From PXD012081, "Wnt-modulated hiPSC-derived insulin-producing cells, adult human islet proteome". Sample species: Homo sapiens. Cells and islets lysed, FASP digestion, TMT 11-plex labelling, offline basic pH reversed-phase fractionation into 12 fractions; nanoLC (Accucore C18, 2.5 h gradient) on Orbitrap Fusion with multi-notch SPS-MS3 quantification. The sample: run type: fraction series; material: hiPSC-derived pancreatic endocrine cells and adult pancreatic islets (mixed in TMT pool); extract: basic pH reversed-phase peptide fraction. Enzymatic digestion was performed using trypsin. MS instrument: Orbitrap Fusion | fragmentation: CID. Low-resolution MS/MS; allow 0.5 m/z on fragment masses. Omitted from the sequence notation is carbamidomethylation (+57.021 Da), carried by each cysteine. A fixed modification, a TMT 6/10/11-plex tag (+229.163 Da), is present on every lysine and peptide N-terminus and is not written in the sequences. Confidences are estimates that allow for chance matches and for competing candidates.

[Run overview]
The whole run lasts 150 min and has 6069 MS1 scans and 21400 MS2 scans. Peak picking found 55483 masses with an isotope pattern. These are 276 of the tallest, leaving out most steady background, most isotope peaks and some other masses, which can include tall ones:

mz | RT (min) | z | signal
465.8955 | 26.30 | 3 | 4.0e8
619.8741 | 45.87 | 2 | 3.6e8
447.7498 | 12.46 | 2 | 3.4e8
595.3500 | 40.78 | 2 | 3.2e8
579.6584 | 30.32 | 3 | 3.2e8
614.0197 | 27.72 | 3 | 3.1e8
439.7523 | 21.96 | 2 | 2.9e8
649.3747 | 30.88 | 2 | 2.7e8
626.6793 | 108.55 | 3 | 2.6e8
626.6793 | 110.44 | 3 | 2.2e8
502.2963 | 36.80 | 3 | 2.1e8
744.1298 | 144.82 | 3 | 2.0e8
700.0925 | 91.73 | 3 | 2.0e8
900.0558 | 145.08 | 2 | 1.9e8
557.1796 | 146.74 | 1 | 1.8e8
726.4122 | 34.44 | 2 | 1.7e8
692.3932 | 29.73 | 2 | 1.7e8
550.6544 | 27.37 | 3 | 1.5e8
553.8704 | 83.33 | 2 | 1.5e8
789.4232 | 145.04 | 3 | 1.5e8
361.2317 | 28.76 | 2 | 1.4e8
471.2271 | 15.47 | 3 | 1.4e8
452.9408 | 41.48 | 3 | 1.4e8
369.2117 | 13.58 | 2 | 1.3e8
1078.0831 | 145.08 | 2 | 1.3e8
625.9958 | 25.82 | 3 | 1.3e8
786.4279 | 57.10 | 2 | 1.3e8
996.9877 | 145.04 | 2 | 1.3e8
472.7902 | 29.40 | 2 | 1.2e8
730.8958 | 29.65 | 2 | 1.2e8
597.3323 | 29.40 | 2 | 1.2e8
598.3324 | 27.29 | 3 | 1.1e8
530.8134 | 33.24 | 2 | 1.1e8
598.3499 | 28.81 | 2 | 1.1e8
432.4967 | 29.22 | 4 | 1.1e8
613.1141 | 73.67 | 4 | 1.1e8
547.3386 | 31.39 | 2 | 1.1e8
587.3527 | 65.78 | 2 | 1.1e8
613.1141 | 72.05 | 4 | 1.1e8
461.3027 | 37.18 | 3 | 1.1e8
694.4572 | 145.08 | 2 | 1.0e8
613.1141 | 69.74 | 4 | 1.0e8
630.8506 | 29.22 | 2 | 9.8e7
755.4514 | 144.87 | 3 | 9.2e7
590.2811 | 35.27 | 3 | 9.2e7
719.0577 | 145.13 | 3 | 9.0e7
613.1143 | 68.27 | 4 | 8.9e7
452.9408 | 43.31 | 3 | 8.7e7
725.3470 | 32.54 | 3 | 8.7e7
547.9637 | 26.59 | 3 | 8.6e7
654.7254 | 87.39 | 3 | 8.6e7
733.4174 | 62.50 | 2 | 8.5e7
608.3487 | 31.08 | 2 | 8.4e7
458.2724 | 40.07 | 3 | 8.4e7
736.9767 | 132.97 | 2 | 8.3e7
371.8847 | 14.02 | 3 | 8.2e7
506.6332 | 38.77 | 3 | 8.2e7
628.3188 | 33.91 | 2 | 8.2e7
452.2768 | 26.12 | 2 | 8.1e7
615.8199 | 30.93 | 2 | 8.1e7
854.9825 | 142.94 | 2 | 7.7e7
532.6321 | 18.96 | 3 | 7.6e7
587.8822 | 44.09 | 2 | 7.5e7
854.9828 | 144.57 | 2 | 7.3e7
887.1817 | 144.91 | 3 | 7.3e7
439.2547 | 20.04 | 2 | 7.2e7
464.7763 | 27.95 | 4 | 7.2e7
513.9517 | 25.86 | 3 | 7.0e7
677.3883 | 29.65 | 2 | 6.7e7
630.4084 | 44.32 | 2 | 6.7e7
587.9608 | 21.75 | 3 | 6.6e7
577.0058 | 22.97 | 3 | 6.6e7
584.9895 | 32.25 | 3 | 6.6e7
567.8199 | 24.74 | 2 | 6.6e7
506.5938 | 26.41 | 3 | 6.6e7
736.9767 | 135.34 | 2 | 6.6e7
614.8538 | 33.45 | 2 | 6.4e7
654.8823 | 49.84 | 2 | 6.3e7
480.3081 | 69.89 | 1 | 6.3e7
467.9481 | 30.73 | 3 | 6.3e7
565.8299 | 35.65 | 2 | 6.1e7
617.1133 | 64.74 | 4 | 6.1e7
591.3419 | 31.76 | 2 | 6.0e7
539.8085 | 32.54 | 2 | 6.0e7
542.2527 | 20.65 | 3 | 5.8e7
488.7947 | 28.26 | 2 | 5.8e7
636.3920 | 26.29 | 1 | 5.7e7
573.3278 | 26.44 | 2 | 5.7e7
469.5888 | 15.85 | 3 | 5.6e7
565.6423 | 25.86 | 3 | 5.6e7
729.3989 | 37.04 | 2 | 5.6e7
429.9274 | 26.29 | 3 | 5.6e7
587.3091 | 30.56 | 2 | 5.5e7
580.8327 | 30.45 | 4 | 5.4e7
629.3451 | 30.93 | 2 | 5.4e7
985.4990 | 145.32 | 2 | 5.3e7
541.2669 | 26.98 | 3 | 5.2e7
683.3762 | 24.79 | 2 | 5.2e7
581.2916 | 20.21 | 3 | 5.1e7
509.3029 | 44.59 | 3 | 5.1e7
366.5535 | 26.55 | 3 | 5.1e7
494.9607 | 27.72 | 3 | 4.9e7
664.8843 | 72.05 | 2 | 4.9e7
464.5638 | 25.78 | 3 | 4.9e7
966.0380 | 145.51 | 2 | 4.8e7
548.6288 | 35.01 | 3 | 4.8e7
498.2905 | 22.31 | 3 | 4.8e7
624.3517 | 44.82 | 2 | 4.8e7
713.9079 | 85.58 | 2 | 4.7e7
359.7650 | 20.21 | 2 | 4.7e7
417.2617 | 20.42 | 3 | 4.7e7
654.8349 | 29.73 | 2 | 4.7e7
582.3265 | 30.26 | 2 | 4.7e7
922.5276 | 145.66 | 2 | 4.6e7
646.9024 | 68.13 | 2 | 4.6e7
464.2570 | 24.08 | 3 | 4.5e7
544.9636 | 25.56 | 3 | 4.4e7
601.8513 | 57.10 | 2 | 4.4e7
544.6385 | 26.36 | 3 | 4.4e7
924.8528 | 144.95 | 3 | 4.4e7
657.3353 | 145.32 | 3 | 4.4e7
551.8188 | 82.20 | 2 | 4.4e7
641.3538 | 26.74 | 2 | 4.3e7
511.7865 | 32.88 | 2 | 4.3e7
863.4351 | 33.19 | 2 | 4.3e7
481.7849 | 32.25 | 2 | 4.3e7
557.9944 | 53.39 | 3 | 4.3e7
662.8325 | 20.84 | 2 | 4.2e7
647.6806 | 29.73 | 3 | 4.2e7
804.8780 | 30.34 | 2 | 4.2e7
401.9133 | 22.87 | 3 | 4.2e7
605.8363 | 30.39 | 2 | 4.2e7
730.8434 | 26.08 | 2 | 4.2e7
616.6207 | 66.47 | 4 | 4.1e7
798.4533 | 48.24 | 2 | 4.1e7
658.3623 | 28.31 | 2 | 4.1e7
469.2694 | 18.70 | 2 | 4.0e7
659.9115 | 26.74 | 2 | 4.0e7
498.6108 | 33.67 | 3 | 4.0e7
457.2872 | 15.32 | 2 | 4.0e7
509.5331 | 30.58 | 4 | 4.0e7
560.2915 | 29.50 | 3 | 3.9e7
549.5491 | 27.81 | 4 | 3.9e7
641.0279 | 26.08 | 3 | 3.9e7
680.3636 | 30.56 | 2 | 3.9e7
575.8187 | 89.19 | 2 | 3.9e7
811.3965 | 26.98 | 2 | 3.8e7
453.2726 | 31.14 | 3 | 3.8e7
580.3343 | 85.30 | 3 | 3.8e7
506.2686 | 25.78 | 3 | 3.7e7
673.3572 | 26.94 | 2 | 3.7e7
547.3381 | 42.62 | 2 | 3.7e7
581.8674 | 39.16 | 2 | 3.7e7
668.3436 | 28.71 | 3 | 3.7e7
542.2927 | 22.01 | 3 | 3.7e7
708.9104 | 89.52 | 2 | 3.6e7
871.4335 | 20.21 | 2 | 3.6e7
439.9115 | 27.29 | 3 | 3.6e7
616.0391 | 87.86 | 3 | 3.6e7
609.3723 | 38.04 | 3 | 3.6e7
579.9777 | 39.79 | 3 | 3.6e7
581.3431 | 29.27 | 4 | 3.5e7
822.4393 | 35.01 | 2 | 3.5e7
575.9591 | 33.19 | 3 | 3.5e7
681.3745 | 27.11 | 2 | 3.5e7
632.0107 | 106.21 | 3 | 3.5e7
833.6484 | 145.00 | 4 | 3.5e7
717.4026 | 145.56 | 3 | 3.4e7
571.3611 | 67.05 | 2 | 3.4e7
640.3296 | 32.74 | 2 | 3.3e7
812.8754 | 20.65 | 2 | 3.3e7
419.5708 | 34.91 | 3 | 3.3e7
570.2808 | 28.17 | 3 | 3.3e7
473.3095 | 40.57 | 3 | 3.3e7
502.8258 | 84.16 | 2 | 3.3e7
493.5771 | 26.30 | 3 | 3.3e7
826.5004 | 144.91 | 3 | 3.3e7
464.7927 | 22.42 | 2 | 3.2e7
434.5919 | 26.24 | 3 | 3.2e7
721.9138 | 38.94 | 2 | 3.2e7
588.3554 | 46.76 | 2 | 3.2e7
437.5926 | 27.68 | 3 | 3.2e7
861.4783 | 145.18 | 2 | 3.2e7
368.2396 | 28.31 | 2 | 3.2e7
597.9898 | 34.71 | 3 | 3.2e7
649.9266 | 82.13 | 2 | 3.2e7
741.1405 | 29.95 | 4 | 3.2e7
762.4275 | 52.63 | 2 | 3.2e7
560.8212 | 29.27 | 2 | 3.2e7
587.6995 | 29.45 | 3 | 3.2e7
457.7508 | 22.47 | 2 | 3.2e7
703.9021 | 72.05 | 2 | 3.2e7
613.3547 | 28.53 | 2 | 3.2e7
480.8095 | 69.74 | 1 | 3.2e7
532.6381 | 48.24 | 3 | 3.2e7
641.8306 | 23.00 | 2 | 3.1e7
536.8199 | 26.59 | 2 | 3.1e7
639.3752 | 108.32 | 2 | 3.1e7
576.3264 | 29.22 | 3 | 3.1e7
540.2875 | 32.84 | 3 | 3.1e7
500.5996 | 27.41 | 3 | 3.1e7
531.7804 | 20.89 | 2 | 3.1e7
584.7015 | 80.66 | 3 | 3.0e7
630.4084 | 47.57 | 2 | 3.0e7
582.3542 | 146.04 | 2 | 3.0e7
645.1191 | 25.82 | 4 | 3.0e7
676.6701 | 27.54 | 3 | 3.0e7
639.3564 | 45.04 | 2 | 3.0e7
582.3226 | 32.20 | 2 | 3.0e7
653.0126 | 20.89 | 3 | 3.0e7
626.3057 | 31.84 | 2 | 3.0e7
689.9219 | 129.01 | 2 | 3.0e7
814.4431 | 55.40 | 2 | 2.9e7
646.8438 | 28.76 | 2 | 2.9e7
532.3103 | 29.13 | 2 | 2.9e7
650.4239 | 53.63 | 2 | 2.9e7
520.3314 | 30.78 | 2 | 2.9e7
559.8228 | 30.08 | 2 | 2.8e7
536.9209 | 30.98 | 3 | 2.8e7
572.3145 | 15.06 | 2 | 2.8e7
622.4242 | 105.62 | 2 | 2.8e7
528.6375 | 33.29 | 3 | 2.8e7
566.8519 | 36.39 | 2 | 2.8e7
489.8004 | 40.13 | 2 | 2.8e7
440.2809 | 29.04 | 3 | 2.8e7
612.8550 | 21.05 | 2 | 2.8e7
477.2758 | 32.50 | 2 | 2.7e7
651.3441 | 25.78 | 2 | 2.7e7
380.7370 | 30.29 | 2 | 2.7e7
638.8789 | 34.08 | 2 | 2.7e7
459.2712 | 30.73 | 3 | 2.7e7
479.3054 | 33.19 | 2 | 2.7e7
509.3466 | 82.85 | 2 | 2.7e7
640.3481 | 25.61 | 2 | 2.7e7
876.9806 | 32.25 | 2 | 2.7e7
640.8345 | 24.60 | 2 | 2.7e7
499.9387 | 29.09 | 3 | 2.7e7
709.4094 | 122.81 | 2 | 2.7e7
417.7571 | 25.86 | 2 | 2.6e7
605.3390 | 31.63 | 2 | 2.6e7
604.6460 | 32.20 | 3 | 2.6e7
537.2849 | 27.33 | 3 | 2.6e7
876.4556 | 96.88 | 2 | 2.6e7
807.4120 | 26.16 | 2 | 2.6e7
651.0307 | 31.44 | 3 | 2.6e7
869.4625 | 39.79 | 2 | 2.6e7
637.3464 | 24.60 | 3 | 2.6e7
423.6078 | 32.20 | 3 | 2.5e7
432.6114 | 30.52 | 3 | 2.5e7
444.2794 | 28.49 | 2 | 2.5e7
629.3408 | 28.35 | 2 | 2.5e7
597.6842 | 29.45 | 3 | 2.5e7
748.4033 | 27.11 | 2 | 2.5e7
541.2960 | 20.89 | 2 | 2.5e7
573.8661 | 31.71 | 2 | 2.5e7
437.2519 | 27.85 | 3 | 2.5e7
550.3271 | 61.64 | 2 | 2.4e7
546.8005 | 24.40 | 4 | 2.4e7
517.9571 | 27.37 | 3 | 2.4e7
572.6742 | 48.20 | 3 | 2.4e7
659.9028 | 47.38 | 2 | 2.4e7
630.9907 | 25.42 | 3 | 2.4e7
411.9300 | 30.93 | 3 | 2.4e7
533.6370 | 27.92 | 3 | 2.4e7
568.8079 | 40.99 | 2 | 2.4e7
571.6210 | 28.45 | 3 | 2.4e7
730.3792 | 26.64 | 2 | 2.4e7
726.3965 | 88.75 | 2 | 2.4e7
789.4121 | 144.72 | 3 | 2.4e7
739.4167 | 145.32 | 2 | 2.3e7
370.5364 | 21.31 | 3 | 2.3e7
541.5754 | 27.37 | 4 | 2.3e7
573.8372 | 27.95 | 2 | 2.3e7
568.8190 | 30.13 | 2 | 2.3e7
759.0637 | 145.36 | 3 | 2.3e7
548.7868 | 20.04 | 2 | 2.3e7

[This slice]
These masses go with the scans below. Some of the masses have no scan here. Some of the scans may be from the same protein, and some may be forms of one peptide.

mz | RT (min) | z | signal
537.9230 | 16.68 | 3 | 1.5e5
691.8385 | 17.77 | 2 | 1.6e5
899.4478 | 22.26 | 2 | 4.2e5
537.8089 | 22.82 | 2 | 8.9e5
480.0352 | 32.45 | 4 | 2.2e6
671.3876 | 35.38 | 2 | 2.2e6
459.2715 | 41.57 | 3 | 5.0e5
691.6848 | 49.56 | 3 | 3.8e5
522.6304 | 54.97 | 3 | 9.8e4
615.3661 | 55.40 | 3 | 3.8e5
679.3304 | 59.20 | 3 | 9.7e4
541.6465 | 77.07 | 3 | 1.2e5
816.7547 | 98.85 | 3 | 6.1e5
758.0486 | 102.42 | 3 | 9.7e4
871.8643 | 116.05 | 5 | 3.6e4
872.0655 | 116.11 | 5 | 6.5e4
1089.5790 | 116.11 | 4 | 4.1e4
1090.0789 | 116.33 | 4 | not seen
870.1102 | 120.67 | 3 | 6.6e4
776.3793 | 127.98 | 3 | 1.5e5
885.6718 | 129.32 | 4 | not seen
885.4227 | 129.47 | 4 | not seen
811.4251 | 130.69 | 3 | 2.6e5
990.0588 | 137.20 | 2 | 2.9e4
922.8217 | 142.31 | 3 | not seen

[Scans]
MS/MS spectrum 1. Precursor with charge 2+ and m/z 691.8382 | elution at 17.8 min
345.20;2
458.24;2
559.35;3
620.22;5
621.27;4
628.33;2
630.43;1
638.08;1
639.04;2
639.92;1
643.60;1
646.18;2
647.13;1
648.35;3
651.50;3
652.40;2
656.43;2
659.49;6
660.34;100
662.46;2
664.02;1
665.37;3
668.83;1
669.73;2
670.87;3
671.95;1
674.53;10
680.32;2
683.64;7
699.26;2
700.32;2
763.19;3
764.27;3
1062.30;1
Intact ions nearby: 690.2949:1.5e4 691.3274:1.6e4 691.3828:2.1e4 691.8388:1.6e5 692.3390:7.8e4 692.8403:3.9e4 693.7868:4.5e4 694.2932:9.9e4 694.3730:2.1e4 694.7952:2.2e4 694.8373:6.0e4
Proposed peptide: no reliable match

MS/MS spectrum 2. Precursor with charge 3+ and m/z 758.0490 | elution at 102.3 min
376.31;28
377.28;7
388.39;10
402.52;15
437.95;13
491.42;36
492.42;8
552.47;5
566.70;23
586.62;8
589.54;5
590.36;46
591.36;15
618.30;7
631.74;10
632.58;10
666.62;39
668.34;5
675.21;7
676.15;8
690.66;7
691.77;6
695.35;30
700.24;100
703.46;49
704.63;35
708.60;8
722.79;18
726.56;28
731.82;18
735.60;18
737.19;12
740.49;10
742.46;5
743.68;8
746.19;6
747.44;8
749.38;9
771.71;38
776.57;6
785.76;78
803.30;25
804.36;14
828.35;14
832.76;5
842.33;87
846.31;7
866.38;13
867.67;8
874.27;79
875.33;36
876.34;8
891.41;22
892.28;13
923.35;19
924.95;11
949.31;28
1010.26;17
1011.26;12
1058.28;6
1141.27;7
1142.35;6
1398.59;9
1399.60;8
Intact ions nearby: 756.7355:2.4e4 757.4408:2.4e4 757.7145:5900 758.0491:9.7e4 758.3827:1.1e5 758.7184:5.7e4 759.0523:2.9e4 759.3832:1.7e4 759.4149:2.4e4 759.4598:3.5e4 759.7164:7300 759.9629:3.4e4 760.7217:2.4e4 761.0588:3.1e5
Proposed peptide: LYCHAPCMSGYLVDK
ID confidence: confident
Not ruled out: -
Labelled peaks: y1 (376.31), y2 (491.42), y3 (590.36), y4 (703.46), y5 (866.38), y6 (923.35), y10 (1398.59), y10²⁺ (700.24), y11²⁺ (735.60), b4 (803.30), b4²⁺ (402.52), b5 (874.27), b5²⁺ (437.95), b7²⁺ (566.70), b8²⁺ (631.74), b9²⁺ (675.21), b11²⁺ (785.76), b12²⁺ (842.33), b13²⁺ (891.41), b14²⁺ (949.31), y11-H2O²⁺ (726.56), b11-H2O²⁺ (776.57), b9-H2O²⁺ or b3 (666.62), y1 iso1 (377.28), y2 iso1 (492.42), y3 iso1 (591.36), b4 iso1 (804.36), b5 iso1 (875.33), y10 iso1 (1399.60)

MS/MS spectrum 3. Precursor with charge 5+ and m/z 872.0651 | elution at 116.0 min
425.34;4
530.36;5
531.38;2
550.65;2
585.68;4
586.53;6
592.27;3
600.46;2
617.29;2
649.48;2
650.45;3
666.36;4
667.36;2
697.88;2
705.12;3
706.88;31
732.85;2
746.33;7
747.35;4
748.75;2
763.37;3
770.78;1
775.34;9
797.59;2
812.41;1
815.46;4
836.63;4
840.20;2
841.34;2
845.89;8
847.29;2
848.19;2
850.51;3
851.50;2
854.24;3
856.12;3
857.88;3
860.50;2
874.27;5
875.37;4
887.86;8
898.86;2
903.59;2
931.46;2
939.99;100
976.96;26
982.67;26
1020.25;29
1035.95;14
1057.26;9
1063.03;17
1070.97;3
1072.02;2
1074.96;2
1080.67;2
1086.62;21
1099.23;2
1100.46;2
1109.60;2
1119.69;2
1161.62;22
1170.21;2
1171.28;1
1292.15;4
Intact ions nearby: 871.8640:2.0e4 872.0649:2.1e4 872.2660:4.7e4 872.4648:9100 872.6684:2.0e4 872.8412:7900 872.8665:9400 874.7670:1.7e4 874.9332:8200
Proposed peptide: GQDSEQPQAQLQPEAQLHAPAQPQPQLQLQLQSHK as its M+1 isotope
ID confidence: possible
Not ruled out: GQDSEQ[Deamidated]PQAQLQPEAQLHAPAQPQPQLQLQLQSHK (unlikely); GQDSEQPQ[Deamidated]AQLQPEAQLHAPAQPQPQLQLQLQSHK (unlikely)
Labelled peaks (best match): y11²⁺ (775.34), y13²⁺ (887.86), y16²⁺ (1035.95), y23³⁺ (939.99), y25³⁺ (1020.25), y27³⁺ (1086.62), y29³⁺ (1161.62), b3 (530.36), b5 (746.33), b6 (874.27), y26³⁺ or y17-NH3²⁺ (1063.03), b3 iso1 (531.38), b5 iso1 (747.35)

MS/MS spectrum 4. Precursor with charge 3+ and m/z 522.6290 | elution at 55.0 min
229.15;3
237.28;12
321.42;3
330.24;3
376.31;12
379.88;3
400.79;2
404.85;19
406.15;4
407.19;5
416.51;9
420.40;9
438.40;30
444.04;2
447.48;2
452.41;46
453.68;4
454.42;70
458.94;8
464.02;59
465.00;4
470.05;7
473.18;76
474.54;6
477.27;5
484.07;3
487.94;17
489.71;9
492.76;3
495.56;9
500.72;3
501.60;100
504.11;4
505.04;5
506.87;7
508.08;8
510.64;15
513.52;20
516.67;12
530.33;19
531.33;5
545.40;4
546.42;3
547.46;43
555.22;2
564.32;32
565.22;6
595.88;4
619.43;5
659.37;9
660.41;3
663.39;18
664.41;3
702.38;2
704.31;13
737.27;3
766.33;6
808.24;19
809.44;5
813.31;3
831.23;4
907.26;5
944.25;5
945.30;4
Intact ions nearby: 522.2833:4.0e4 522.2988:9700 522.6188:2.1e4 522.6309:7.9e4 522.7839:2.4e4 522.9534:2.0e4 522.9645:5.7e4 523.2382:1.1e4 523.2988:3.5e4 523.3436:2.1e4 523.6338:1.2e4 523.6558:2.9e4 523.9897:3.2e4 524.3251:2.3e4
Proposed peptide: EIM[Oxidation]FHVSTK
ID confidence: confident
Not ruled out: -
Labelled peaks: y1 (376.31), y2 (477.27), y3 (564.32), y4 (663.39), y5²⁺ (400.79), b3 (619.43), b4 (766.33), b5²⁺ (452.41), b6²⁺ (501.60), b7²⁺ (545.40), precursor-H2O³⁺ (516.67), y3 iso1 (565.22), y4 iso1 (664.41)

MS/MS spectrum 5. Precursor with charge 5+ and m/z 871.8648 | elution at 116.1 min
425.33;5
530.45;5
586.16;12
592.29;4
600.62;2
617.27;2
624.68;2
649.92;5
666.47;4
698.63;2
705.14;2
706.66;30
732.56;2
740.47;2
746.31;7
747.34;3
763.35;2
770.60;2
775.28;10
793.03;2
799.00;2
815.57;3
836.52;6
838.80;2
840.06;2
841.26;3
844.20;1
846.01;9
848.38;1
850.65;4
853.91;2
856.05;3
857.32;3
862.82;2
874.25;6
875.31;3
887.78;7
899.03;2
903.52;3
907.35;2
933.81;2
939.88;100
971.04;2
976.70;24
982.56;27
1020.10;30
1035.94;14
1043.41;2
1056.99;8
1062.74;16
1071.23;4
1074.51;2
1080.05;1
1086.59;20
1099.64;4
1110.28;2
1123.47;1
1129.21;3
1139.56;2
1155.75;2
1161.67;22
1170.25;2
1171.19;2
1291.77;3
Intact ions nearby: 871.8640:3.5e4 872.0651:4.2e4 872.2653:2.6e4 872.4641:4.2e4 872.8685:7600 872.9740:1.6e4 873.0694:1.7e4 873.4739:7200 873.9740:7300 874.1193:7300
Proposed peptide: GQDSEQPQAQLQPEAQLHAPAQPQPQLQLQLQSHK
ID confidence: confident
Not ruled out: -
Labelled peaks: y11²⁺ (775.28), y16²⁺ (1035.94), y17²⁺ (1071.23), y23³⁺ (939.88), y24³⁺ (982.56), y25³⁺ (1020.10), y27³⁺ (1086.59), y29³⁺ (1161.67), b3 (530.45), b4 (617.27), b5 (746.31), b8 (1099.64), b9²⁺ (586.16), b11²⁺ (706.66), b22²⁺ (1291.77), b6-NH3 (857.32), y26³⁺ or y17-NH3²⁺ (1062.74), b5 iso1 (747.34)

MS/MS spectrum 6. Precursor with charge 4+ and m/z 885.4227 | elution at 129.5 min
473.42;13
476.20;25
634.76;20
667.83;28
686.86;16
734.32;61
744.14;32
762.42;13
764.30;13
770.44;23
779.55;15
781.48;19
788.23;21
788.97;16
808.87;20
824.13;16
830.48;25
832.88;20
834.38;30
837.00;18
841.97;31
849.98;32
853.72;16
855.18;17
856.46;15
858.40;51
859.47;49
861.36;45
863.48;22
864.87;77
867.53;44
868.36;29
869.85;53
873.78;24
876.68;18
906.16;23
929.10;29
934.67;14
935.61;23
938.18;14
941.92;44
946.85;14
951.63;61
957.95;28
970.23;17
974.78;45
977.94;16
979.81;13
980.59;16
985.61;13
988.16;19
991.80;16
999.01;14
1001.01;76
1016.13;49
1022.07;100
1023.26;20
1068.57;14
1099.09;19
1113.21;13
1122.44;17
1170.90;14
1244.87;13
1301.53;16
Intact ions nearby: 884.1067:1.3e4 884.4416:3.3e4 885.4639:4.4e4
Proposed peptide: RRPDHPDFDASTLYVPEDFLNSCTPGM[Oxidation]R
ID confidence: possible
Not ruled out: -
Labelled peaks: y4 (476.20), y8 (938.18), y13²⁺ (770.44), y16²⁺ (957.95), b11²⁺ (762.42), b13²⁺ (869.85), b15²⁺ (1001.01), b19²⁺ (1244.87), b20²⁺ (1301.53), b24³⁺ (1022.07), b27³⁺ (1122.44)

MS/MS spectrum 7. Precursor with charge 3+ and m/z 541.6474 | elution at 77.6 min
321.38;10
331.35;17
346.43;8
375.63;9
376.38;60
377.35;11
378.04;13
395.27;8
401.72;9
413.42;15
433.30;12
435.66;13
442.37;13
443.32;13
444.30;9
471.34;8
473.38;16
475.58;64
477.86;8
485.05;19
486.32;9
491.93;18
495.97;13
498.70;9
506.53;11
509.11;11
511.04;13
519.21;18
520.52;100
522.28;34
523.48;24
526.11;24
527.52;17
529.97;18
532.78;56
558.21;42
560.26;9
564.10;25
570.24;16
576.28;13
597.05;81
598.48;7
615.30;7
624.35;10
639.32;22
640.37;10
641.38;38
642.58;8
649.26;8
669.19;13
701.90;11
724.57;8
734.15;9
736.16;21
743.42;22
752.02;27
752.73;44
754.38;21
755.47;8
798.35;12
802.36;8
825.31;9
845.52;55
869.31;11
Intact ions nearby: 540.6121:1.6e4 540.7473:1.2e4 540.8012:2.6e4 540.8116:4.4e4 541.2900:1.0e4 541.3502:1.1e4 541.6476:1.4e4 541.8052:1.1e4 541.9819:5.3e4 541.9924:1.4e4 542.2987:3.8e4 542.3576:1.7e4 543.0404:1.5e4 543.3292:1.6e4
Proposed peptide: LQVALAEM[Oxidation]PLHR
ID confidence: confident
Not ruled out: -
Labelled peaks: y4 (522.28), y5 (669.19), y6 (798.35), y7 (869.31), y8²⁺ (491.93), y9²⁺ (527.52), b2 (471.34), b3 (570.24), b4 (641.38), b5 (754.38), b6²⁺ (413.42), b7²⁺ (477.86), b4-NH3 (624.35), a2 (443.32), b4 iso1 (642.58), b5 iso1 (755.47)

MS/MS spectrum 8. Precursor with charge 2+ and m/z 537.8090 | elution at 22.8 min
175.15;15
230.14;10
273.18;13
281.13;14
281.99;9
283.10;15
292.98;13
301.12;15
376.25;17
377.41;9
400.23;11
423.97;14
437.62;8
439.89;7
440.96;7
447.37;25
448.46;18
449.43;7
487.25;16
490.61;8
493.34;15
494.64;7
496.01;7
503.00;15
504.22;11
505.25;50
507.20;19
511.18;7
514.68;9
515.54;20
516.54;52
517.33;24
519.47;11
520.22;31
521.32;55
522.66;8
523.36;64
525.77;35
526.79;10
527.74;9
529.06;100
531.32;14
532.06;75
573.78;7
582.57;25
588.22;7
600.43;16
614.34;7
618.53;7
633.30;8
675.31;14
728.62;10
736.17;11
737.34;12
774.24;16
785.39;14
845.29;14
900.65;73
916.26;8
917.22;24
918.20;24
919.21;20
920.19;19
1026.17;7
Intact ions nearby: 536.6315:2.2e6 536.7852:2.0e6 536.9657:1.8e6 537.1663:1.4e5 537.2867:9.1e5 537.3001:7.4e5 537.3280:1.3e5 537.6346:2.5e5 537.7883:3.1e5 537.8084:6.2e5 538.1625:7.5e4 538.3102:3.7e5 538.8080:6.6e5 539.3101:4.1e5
Proposed peptide: AVSLGQDR
ID confidence: confident
Not ruled out: -
Labelled peaks: y1 (175.15), y5 (588.22), y6 (675.31), y7 (774.24), b1 (301.12), b2 (400.23), b3 (487.25), b4 (600.43), b6 (785.39), b7 (900.65), a1 (273.18), precursor-H2O²⁺ (529.06)

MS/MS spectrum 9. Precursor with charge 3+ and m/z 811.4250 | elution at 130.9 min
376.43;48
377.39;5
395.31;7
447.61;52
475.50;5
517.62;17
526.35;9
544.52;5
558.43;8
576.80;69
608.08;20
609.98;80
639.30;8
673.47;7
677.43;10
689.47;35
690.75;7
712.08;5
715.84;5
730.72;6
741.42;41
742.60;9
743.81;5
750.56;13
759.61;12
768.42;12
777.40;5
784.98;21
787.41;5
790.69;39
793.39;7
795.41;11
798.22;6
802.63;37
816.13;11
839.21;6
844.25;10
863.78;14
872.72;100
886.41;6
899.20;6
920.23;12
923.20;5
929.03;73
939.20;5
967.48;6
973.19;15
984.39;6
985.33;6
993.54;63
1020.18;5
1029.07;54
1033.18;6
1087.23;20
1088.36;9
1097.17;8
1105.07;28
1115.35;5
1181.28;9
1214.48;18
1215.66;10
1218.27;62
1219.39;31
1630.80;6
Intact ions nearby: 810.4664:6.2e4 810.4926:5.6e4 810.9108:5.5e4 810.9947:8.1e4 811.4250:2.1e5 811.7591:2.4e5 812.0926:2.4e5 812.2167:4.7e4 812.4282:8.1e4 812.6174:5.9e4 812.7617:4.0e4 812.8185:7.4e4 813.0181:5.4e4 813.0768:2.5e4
Proposed peptide: GQM[Oxidation]DQPANMPDSILLEAK
ID confidence: confident
Not ruled out: -
Labelled peaks: y1 (376.43), y2 (447.61), y4 (689.47), y5 (802.63), y9²⁺ (608.08), y10²⁺ (673.47), y11²⁺ (730.72), b4 (677.43), b9²⁺ (609.98), b11²⁺ (715.84), b12²⁺ (759.61), b13 (1630.80), b13²⁺ (816.13), b14²⁺ (872.72), b15²⁺ (929.03), b16²⁺ (993.54), b17²⁺ (1029.07), y3-H2O (558.43), b5-H2O (787.41), b12-H2O²⁺ (750.56), b15-H2O²⁺ (920.23), b17-H2O²⁺ (1020.18), a5 (777.40), y1 iso1 (377.39)

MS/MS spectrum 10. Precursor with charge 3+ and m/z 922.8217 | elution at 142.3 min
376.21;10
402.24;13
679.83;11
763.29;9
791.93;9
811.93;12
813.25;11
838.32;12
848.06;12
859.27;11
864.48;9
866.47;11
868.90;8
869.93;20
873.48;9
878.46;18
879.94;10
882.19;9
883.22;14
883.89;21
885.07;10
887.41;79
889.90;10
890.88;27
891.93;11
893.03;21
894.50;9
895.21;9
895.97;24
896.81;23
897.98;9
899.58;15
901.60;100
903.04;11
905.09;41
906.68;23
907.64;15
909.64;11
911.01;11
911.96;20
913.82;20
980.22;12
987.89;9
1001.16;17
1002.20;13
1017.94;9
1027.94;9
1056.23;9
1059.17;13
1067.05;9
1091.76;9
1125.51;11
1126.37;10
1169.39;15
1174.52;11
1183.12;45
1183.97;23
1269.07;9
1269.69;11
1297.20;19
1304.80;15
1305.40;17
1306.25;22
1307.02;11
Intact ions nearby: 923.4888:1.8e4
Proposed peptide: SLGYLCGLVSEKGPNSEDLNR
ID confidence: confident
Not ruled out: -
Labelled peaks: y3 (402.24), y10²⁺ (679.83), y17²⁺ (1059.17), y19²⁺ (1169.39), b5 (763.29), b12²⁺ (883.89), b13²⁺ (911.96), b15²⁺ (1017.94), b17²⁺ (1125.51), b18²⁺ (1183.12)

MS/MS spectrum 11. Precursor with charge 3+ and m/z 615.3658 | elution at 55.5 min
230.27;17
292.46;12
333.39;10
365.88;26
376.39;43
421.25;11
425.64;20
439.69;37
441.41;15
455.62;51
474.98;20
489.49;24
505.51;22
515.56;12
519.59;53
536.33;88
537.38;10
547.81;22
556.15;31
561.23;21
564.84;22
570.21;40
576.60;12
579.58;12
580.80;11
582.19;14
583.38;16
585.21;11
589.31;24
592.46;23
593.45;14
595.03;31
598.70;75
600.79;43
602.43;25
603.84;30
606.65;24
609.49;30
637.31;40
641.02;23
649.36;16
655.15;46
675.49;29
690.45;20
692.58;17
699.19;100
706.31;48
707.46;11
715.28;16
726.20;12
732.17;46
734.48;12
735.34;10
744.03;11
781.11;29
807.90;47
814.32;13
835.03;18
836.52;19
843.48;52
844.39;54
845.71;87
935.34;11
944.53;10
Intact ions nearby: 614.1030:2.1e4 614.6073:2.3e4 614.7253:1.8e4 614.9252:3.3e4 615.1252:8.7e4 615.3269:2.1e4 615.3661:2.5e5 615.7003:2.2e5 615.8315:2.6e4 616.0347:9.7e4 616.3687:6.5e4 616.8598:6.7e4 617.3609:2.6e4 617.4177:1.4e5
Proposed peptide: IRPIAEQTGICK
ID confidence: confident
Not ruled out: -
Labelled peaks: y1 (376.39), y2 (536.33), y3 (649.36), y4 (706.31), b6²⁺ (455.62), b7²⁺ (519.59), b8²⁺ (570.21), b9²⁺ (598.70), b10²⁺ (655.15), b4-NH3 (692.58), precursor-H2O³⁺ (609.49), y2 iso1 (537.38), y4 iso1 (707.46)

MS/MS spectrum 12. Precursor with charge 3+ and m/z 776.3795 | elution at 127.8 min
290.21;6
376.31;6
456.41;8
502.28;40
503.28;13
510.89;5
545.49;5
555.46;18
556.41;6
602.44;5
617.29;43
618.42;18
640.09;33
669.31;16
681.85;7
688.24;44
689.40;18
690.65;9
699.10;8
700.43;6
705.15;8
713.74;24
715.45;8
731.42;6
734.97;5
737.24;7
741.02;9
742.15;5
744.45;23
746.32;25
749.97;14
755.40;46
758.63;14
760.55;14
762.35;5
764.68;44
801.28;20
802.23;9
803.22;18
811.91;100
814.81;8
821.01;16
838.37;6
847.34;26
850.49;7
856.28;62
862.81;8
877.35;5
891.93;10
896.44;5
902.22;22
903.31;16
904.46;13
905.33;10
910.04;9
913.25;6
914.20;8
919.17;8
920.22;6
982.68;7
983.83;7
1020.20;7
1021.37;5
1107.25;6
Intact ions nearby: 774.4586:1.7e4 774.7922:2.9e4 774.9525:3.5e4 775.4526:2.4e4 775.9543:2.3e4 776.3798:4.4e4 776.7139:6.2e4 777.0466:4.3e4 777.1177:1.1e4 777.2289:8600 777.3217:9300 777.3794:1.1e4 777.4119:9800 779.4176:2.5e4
Proposed peptide: LIVCGM[Oxidation]TSNGFTIADPDDR
ID confidence: confident
Not ruled out: -
Labelled peaks: y2 (290.21), y4 (502.28), y5 (617.29), y6 (688.24), y7 (801.28), y8 (902.22), b2 (456.41), b3 (555.46), b4 (715.45), b10²⁺ (640.09), b11²⁺ (713.74), b14²⁺ (856.28), a5 (744.45), y4 iso1 (503.28), b3 iso1 (556.41), y5 iso1 (618.42), y6 iso1 (689.40), y7 iso1 (802.23), y8 iso1 (903.31)

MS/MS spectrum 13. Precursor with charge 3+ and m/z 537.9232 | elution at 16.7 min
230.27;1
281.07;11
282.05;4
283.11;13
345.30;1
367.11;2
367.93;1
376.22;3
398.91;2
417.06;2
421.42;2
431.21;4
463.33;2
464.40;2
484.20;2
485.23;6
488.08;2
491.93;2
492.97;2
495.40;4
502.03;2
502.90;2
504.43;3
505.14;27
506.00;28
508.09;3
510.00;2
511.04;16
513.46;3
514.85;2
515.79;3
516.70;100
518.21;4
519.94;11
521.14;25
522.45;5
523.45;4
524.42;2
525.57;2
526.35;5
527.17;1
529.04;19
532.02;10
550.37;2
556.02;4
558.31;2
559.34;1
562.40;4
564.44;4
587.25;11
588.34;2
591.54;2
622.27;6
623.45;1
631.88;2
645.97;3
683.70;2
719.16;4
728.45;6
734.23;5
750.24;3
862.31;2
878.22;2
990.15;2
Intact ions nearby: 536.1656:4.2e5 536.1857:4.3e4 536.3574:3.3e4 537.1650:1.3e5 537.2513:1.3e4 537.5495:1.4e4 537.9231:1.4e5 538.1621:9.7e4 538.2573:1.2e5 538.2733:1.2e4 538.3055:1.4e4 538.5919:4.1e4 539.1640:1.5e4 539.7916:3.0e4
Proposed peptide: N[Deamidated]GNAFQQHYM[Oxidation]R
ID confidence: probable
Not ruled out: NGN[Deamidated]AFQQHYM[Oxidation]R (unlikely)
Labelled peaks (best match): y3 (485.23), y4 (622.27), y5 (750.24), y7²⁺ (513.46), b4 (587.25), b5 (734.23), b6 (862.31), b8²⁺ (564.44), b9²⁺ (645.97), precursor-H2O³⁺ (532.02), b4 iso1 (588.34), y4 iso1 (623.45)

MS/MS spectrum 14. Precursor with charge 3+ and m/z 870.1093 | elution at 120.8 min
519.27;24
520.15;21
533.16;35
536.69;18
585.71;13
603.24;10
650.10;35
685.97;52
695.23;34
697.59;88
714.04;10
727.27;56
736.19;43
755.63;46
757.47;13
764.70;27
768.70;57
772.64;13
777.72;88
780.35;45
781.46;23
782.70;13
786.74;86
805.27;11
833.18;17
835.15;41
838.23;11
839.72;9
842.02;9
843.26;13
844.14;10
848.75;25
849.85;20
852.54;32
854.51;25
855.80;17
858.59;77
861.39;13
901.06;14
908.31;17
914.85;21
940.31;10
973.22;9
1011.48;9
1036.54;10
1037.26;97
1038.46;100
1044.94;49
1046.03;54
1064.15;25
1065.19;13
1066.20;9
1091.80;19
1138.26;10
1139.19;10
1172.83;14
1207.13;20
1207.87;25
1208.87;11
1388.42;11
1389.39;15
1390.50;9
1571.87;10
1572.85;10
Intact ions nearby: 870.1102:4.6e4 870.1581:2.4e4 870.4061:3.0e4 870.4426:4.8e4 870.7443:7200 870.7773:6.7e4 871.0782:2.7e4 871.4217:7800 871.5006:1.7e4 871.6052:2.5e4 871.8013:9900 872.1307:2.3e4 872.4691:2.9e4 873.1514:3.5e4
Proposed peptide: RPDISEIEEATTPCPFCK
ID confidence: probable
Not ruled out: -
Labelled peaks: y4 (780.35), y5 (940.31), b9²⁺ (650.10), b11²⁺ (736.19), b12 (1571.87), b12²⁺ (786.74), b13²⁺ (835.15), b14²⁺ (914.85), y2-NH3 or y6²⁺ (519.27), b16²⁺ or y6 (1037.26), b12 iso1 (1572.85)

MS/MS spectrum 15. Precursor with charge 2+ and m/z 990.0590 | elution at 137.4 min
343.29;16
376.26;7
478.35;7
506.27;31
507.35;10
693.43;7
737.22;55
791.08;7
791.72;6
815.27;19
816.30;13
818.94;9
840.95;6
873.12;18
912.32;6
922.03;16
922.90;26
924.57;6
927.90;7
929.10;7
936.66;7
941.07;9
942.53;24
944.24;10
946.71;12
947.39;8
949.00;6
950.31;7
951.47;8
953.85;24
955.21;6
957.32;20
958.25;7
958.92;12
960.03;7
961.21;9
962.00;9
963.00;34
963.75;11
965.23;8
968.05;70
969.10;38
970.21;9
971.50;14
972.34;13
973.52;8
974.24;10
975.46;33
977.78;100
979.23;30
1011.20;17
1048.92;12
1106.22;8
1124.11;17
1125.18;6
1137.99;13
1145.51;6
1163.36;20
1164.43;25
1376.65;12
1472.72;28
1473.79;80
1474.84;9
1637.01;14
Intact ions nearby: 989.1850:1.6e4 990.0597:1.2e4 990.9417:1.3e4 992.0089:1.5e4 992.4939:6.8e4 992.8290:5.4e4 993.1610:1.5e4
Proposed peptide: none found

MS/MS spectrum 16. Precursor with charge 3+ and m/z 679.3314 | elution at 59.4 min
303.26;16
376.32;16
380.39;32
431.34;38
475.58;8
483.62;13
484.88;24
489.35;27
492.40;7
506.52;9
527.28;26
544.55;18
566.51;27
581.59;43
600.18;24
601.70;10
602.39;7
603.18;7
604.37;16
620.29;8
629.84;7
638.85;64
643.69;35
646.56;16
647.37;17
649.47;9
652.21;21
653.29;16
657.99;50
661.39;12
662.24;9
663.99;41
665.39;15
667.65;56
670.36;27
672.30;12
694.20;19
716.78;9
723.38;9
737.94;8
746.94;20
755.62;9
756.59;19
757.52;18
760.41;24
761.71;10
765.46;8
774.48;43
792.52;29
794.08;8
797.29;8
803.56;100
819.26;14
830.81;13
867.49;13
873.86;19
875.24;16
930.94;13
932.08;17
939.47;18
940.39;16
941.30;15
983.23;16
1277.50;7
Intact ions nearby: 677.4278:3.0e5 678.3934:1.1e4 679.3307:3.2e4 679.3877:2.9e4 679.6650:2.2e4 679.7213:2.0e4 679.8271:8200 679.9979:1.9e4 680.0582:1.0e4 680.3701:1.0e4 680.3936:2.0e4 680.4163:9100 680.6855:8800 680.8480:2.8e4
Proposed peptide: YIM[Oxidation]GSGESFM[Oxidation]QLQQR
ID confidence: confident
Not ruled out: -
Labelled peaks: y2 (303.26), y3 (431.34), y4 (544.55), y5 (672.30), y6 (819.26), y10²⁺ (620.29), y11²⁺ (663.99), b2 (506.52), b5 (797.29), b7²⁺ (492.40), b11²⁺ (746.94), b12²⁺ (803.56), b13²⁺ (867.49), b11-H2O²⁺ (737.94)

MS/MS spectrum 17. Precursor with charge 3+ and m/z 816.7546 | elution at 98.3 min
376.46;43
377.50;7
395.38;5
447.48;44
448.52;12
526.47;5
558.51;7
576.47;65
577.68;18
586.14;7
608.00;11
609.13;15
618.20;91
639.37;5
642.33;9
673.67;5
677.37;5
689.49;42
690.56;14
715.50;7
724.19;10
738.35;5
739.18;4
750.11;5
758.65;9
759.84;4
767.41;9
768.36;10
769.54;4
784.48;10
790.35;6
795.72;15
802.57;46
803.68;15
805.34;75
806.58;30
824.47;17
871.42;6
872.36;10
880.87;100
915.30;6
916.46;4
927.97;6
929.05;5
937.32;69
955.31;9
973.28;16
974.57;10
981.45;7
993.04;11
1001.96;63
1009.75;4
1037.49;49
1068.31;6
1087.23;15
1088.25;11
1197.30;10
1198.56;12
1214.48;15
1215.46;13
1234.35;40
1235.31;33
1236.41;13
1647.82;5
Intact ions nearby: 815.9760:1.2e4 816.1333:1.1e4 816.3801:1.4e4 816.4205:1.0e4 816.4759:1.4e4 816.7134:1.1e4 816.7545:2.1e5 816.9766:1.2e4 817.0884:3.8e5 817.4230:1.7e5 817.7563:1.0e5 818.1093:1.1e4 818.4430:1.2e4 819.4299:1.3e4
Relative to scan 9, the neutral mass is about 15.99 Da heavier. The peaks in common include scan 9's b4, y1, y2, y4, y5 and y9²⁺. Shifted by that mass, divided by the ion's charge: scan 9's b9²⁺ to 618.20, b11²⁺ to 724.19, b12²⁺ to 767.41, b14²⁺ to 880.87, b15²⁺ to 937.32.
Proposed peptide: GQM[Oxidation]DQPANM[Oxidation]PDSILLEAK
ID confidence: confident
Not ruled out: -
Labelled peaks: y1 (376.46), y2 (447.48), y3 (576.47), y4 (689.49), y5 (802.57), y9²⁺ (608.00), y11²⁺ (738.35), b4 (677.37), b5 (805.34), b7 (973.28), b9 (1234.35), b9²⁺ (618.20), b11²⁺ (724.19), b12²⁺ (767.41), b14²⁺ (880.87), b15²⁺ (937.32), b16²⁺ (1001.96), b17²⁺ (1037.49), y5-H2O (784.48), b7-H2O (955.31), b12-H2O²⁺ (758.65), b14-H2O²⁺ (871.42), b15-H2O²⁺ (927.97), y1 iso1 (377.50), y2 iso1 (448.52), y4 iso1 (690.56), y5 iso1 (803.68), b9 iso1 (1235.31)

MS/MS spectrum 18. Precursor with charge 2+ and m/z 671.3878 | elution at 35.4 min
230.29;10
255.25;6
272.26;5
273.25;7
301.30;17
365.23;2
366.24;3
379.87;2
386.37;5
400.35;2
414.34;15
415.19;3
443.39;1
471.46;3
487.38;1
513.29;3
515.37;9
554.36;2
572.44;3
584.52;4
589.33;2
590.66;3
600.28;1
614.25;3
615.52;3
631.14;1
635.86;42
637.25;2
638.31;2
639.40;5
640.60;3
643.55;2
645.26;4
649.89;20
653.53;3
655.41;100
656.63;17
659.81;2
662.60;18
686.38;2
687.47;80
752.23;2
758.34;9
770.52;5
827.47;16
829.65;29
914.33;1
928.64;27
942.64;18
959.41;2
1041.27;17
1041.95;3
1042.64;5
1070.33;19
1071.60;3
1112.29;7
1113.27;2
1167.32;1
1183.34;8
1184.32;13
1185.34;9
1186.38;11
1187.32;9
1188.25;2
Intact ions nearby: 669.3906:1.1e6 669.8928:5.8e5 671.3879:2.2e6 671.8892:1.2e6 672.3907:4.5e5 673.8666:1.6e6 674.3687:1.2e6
Proposed peptide: ALTGDAAIQPR
ID confidence: confident
Not ruled out: -
Labelled peaks: y2 (272.26), y3 (400.35), y4 (513.29), y5 (584.52), y6 (655.41), y7 (770.52), y8 (827.47), y9 (928.64), b1 (301.30), b2 (414.34), b3 (515.37), b4 (572.44), b5 (687.47), b6 (758.34), b7 (829.65), b8 (942.64), y2-NH3 (255.25), a1 (273.25), a2 (386.37), a9 (1042.64), precursor-H2O²⁺ (662.60), b2 iso1 (415.19)

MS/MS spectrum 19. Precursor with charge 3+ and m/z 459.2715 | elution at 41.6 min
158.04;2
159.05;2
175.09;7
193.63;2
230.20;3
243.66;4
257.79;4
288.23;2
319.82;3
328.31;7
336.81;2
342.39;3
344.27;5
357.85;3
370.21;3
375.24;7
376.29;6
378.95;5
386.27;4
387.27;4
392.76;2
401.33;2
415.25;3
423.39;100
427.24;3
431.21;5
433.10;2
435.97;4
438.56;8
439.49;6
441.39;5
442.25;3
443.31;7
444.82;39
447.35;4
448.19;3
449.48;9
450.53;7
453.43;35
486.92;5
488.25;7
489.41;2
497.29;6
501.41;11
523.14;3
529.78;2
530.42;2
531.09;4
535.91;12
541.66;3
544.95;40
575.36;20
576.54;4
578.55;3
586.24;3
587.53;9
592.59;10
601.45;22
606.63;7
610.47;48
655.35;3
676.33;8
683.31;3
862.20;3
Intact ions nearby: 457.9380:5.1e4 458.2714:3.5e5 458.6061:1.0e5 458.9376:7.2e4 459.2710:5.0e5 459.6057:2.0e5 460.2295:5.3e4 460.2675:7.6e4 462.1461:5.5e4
Proposed peptide: RQWTSLSLR
ID confidence: confident
Not ruled out: -
Labelled peaks: y1 (175.09), y3 (375.24), y4 (488.25), y5 (575.36), y6 (676.33), b1 (386.27), b5²⁺ (444.82), b6²⁺ (501.41), b7²⁺ (544.95), b8²⁺ (601.45), y1-NH3 (158.04), b2-NH3 (497.29), b7-H2O²⁺ (535.91), b8-H2O²⁺ (592.59), precursor-H2O³⁺ (453.43), immonium W (159.05), y4 iso1 (489.41), y5 iso1 (576.54)

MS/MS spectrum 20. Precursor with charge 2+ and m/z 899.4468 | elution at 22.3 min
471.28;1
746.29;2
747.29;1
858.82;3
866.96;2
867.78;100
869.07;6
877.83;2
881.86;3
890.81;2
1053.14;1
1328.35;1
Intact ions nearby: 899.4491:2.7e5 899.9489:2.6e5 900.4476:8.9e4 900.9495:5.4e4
Proposed peptide: AGLSTSPSAM[Oxidation]ASTSER
ID confidence: possible
Not ruled out: -
Labelled peaks: b3 (471.28)

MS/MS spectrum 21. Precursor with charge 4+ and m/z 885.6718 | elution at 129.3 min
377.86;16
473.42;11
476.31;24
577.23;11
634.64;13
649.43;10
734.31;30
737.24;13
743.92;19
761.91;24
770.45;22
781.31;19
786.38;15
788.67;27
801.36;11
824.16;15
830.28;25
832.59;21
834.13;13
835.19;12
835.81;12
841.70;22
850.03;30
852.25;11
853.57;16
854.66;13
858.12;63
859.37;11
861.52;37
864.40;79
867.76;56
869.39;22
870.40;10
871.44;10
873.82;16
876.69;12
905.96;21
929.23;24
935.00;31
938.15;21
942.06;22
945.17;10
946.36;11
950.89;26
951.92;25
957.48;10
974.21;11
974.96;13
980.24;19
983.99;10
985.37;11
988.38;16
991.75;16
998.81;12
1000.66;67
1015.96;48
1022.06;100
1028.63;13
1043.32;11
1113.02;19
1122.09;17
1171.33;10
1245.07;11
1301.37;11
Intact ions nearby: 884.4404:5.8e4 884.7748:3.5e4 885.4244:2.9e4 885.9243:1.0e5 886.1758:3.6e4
Proposed peptide: RRPDHPDFDASTLYVPEDFLNSCTP[Oxidation]GMR as its M+1 isotope
ID confidence: possible
Not ruled out: RRPDHPDFDASTLYVPEDFLNSCTPGM[Oxidation]R as its M+1 isotope (unlikely)
Labelled peaks (best match): y4 (476.31), y5 (577.23), y6 (737.24), y13²⁺ (770.45), b4²⁺ (377.86), b14²⁺ (950.89), b15²⁺ (1000.66), b18²⁺ (1171.33), b19²⁺ (1245.07), b20²⁺ (1301.37), b20³⁺ (867.76), b22³⁺ (935.00), b24³⁺ (1022.06), b6 or b23³⁺ (988.38)

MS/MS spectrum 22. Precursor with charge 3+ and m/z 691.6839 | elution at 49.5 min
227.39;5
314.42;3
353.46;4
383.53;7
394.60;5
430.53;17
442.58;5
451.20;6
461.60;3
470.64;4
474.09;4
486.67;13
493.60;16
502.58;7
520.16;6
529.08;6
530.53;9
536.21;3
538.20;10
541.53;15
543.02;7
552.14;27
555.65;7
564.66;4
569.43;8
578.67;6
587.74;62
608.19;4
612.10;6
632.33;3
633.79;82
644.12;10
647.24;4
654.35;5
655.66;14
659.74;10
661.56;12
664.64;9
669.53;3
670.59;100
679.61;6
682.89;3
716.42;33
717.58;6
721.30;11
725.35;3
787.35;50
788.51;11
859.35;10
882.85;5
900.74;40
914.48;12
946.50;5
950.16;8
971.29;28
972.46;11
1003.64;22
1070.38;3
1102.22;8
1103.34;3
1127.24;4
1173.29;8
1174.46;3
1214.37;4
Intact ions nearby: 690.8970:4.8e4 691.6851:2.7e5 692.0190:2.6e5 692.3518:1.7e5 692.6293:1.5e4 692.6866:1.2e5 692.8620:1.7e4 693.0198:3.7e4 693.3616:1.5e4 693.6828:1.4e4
Proposed peptide: AQGM[Oxidation]PESGVALAEGFHAR
ID confidence: confident
Not ruled out: -
Labelled peaks: y3 (383.53), y4 (530.53), y6 (716.42), y7 (787.35), y7²⁺ (394.60), y8 (900.74), y10²⁺ (536.21), y11²⁺ (564.66), y12²⁺ (608.19), y14²⁺ (721.30), b4 (633.79), b6²⁺ (430.53), b7 (946.50), b8 (1003.64), b9²⁺ (552.14), b11²⁺ (644.12), b12²⁺ (679.61), b16²⁺ (914.48), b17²⁺ (950.16), y5-H2O (569.43), b12-H2O²⁺ (670.59), y9²⁺ or b3 (486.67), b10²⁺ or y5 (587.74), y6 iso1 (717.58), y7 iso1 (788.51)

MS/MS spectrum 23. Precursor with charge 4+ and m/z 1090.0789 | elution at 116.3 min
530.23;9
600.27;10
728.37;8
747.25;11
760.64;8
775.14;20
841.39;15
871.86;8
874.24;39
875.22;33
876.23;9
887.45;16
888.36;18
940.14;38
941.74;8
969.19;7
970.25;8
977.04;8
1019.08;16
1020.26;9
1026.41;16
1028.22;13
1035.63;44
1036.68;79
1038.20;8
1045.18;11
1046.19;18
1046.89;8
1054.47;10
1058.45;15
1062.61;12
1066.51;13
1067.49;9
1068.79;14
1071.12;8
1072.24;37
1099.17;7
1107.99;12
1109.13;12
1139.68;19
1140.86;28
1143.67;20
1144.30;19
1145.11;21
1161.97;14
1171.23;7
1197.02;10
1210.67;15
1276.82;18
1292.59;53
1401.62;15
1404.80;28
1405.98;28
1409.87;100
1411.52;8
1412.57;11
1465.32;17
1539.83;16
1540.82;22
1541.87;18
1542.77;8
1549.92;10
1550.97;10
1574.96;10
Proposed peptide: GQDSEQPQAQLQPEAQLHAPAQPQPQLQLQLQSHK as its M+2 isotope
ID confidence: probable
Not ruled out: -
Labelled peaks: y3 (600.27), y5 (841.39), y8 (1210.67), y11²⁺ (775.14), y16²⁺ (1035.63), y17²⁺ (1071.12), y18²⁺ (1139.68), b3 (530.23), b6 (874.24), b11 (1411.52), b12 (1539.83), b18²⁺ (1107.99), b19²⁺ (1143.67), b18-H2O²⁺ (1099.17), y4 or b5-H2O (728.37)

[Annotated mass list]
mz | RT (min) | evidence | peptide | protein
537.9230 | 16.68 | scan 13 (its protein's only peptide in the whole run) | N[Deamidated]GNAFQQHYM[Oxidation]R (site uncertain) | POGZ (rests on one peptide)
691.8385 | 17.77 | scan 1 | unlabelled | -
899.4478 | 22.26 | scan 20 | AGLSTSPSAM[Oxidation]ASTSER (uncertain) | HERC1, if the peptide is right
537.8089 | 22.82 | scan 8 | AVSLGQDR | BAZ2A
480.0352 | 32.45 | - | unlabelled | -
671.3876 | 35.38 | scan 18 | ALTGDAAIQPR | GTPBP6
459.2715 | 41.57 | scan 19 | RQWTSLSLR | LIMA1
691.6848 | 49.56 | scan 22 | AQGM[Oxidation]PESGVALAEGFHAR | MFN1
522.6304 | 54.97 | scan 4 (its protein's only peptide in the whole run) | EIM[Oxidation]FHVSTK | RAP1GAP (or a close relative) (rests on one peptide)
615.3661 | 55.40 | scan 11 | IRPIAEQTGICK | KDM5B
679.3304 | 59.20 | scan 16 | YIM[Oxidation]GSGESFM[Oxidation]QLQQR | GTPBP6
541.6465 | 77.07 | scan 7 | LQVALAEM[Oxidation]PLHR | GTPBP6
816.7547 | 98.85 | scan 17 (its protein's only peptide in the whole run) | GQM[Oxidation]DQPANM[Oxidation]PDSILLEAK | POGZ (rests on one peptide)
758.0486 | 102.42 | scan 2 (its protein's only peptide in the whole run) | LYCHAPCMSGYLVDK | LENG8 (rests on one peptide)
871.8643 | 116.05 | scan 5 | GQDSEQPQAQLQPEAQLHAPAQPQPQLQLQLQSHK | BAZ2A
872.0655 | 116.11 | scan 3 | GQDSEQPQAQLQPEAQLHAPAQPQPQLQLQLQSHK as its M+1 isotope (uncertain) | BAZ2A
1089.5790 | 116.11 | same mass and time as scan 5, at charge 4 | GQDSEQPQAQLQPEAQLHAPAQPQPQLQLQLQSHK | BAZ2A
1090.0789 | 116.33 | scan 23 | GQDSEQPQAQLQPEAQLHAPAQPQPQLQLQLQSHK as its M+2 isotope | BAZ2A
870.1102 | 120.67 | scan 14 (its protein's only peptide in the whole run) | RPDISEIEEATTPCPFCK | WDR19 (rests on one peptide)
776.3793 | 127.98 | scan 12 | LIVCGM[Oxidation]TSNGFTIADPDDR | RO60
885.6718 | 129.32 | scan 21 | RRPDHPDFDASTLYVPEDFLNSCTP[Oxidation]GMR as its M+1 isotope (site uncertain) | MSH6
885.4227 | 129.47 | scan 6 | RRPDHPDFDASTLYVPEDFLNSCTPGM[Oxidation]R (uncertain) | MSH6, if the peptide is right
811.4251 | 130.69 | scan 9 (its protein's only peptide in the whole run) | GQM[Oxidation]DQPANMPDSILLEAK | POGZ (rests on one peptide)
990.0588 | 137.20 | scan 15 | unlabelled | -
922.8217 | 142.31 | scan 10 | SLGYLCGLVSEKGPNSEDLNR | TRAPPC10

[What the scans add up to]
- Scans 3, 5, 8 and 23: 2 peptides of Bromodomain adjacent to zinc finger domain protein 2A (BAZ2A, Q9UIF9). These scans cover residues 1113-1120 and 1211-1245 of its 1905 residues.
- Scans 7, 16 and 18: 3 peptides of Putative GTP-binding protein 6 (GTPBP6, O43824). These scans cover residues 219-230, 248-262 and 313-323 of its 516 residues.
- Scans 9, 13 and 17: 2 peptides of Pogo transposable element with ZNF domain (POGZ, Q7Z3K3). These scans cover residues 630-640 and 1178-1195 of its 1410 residues.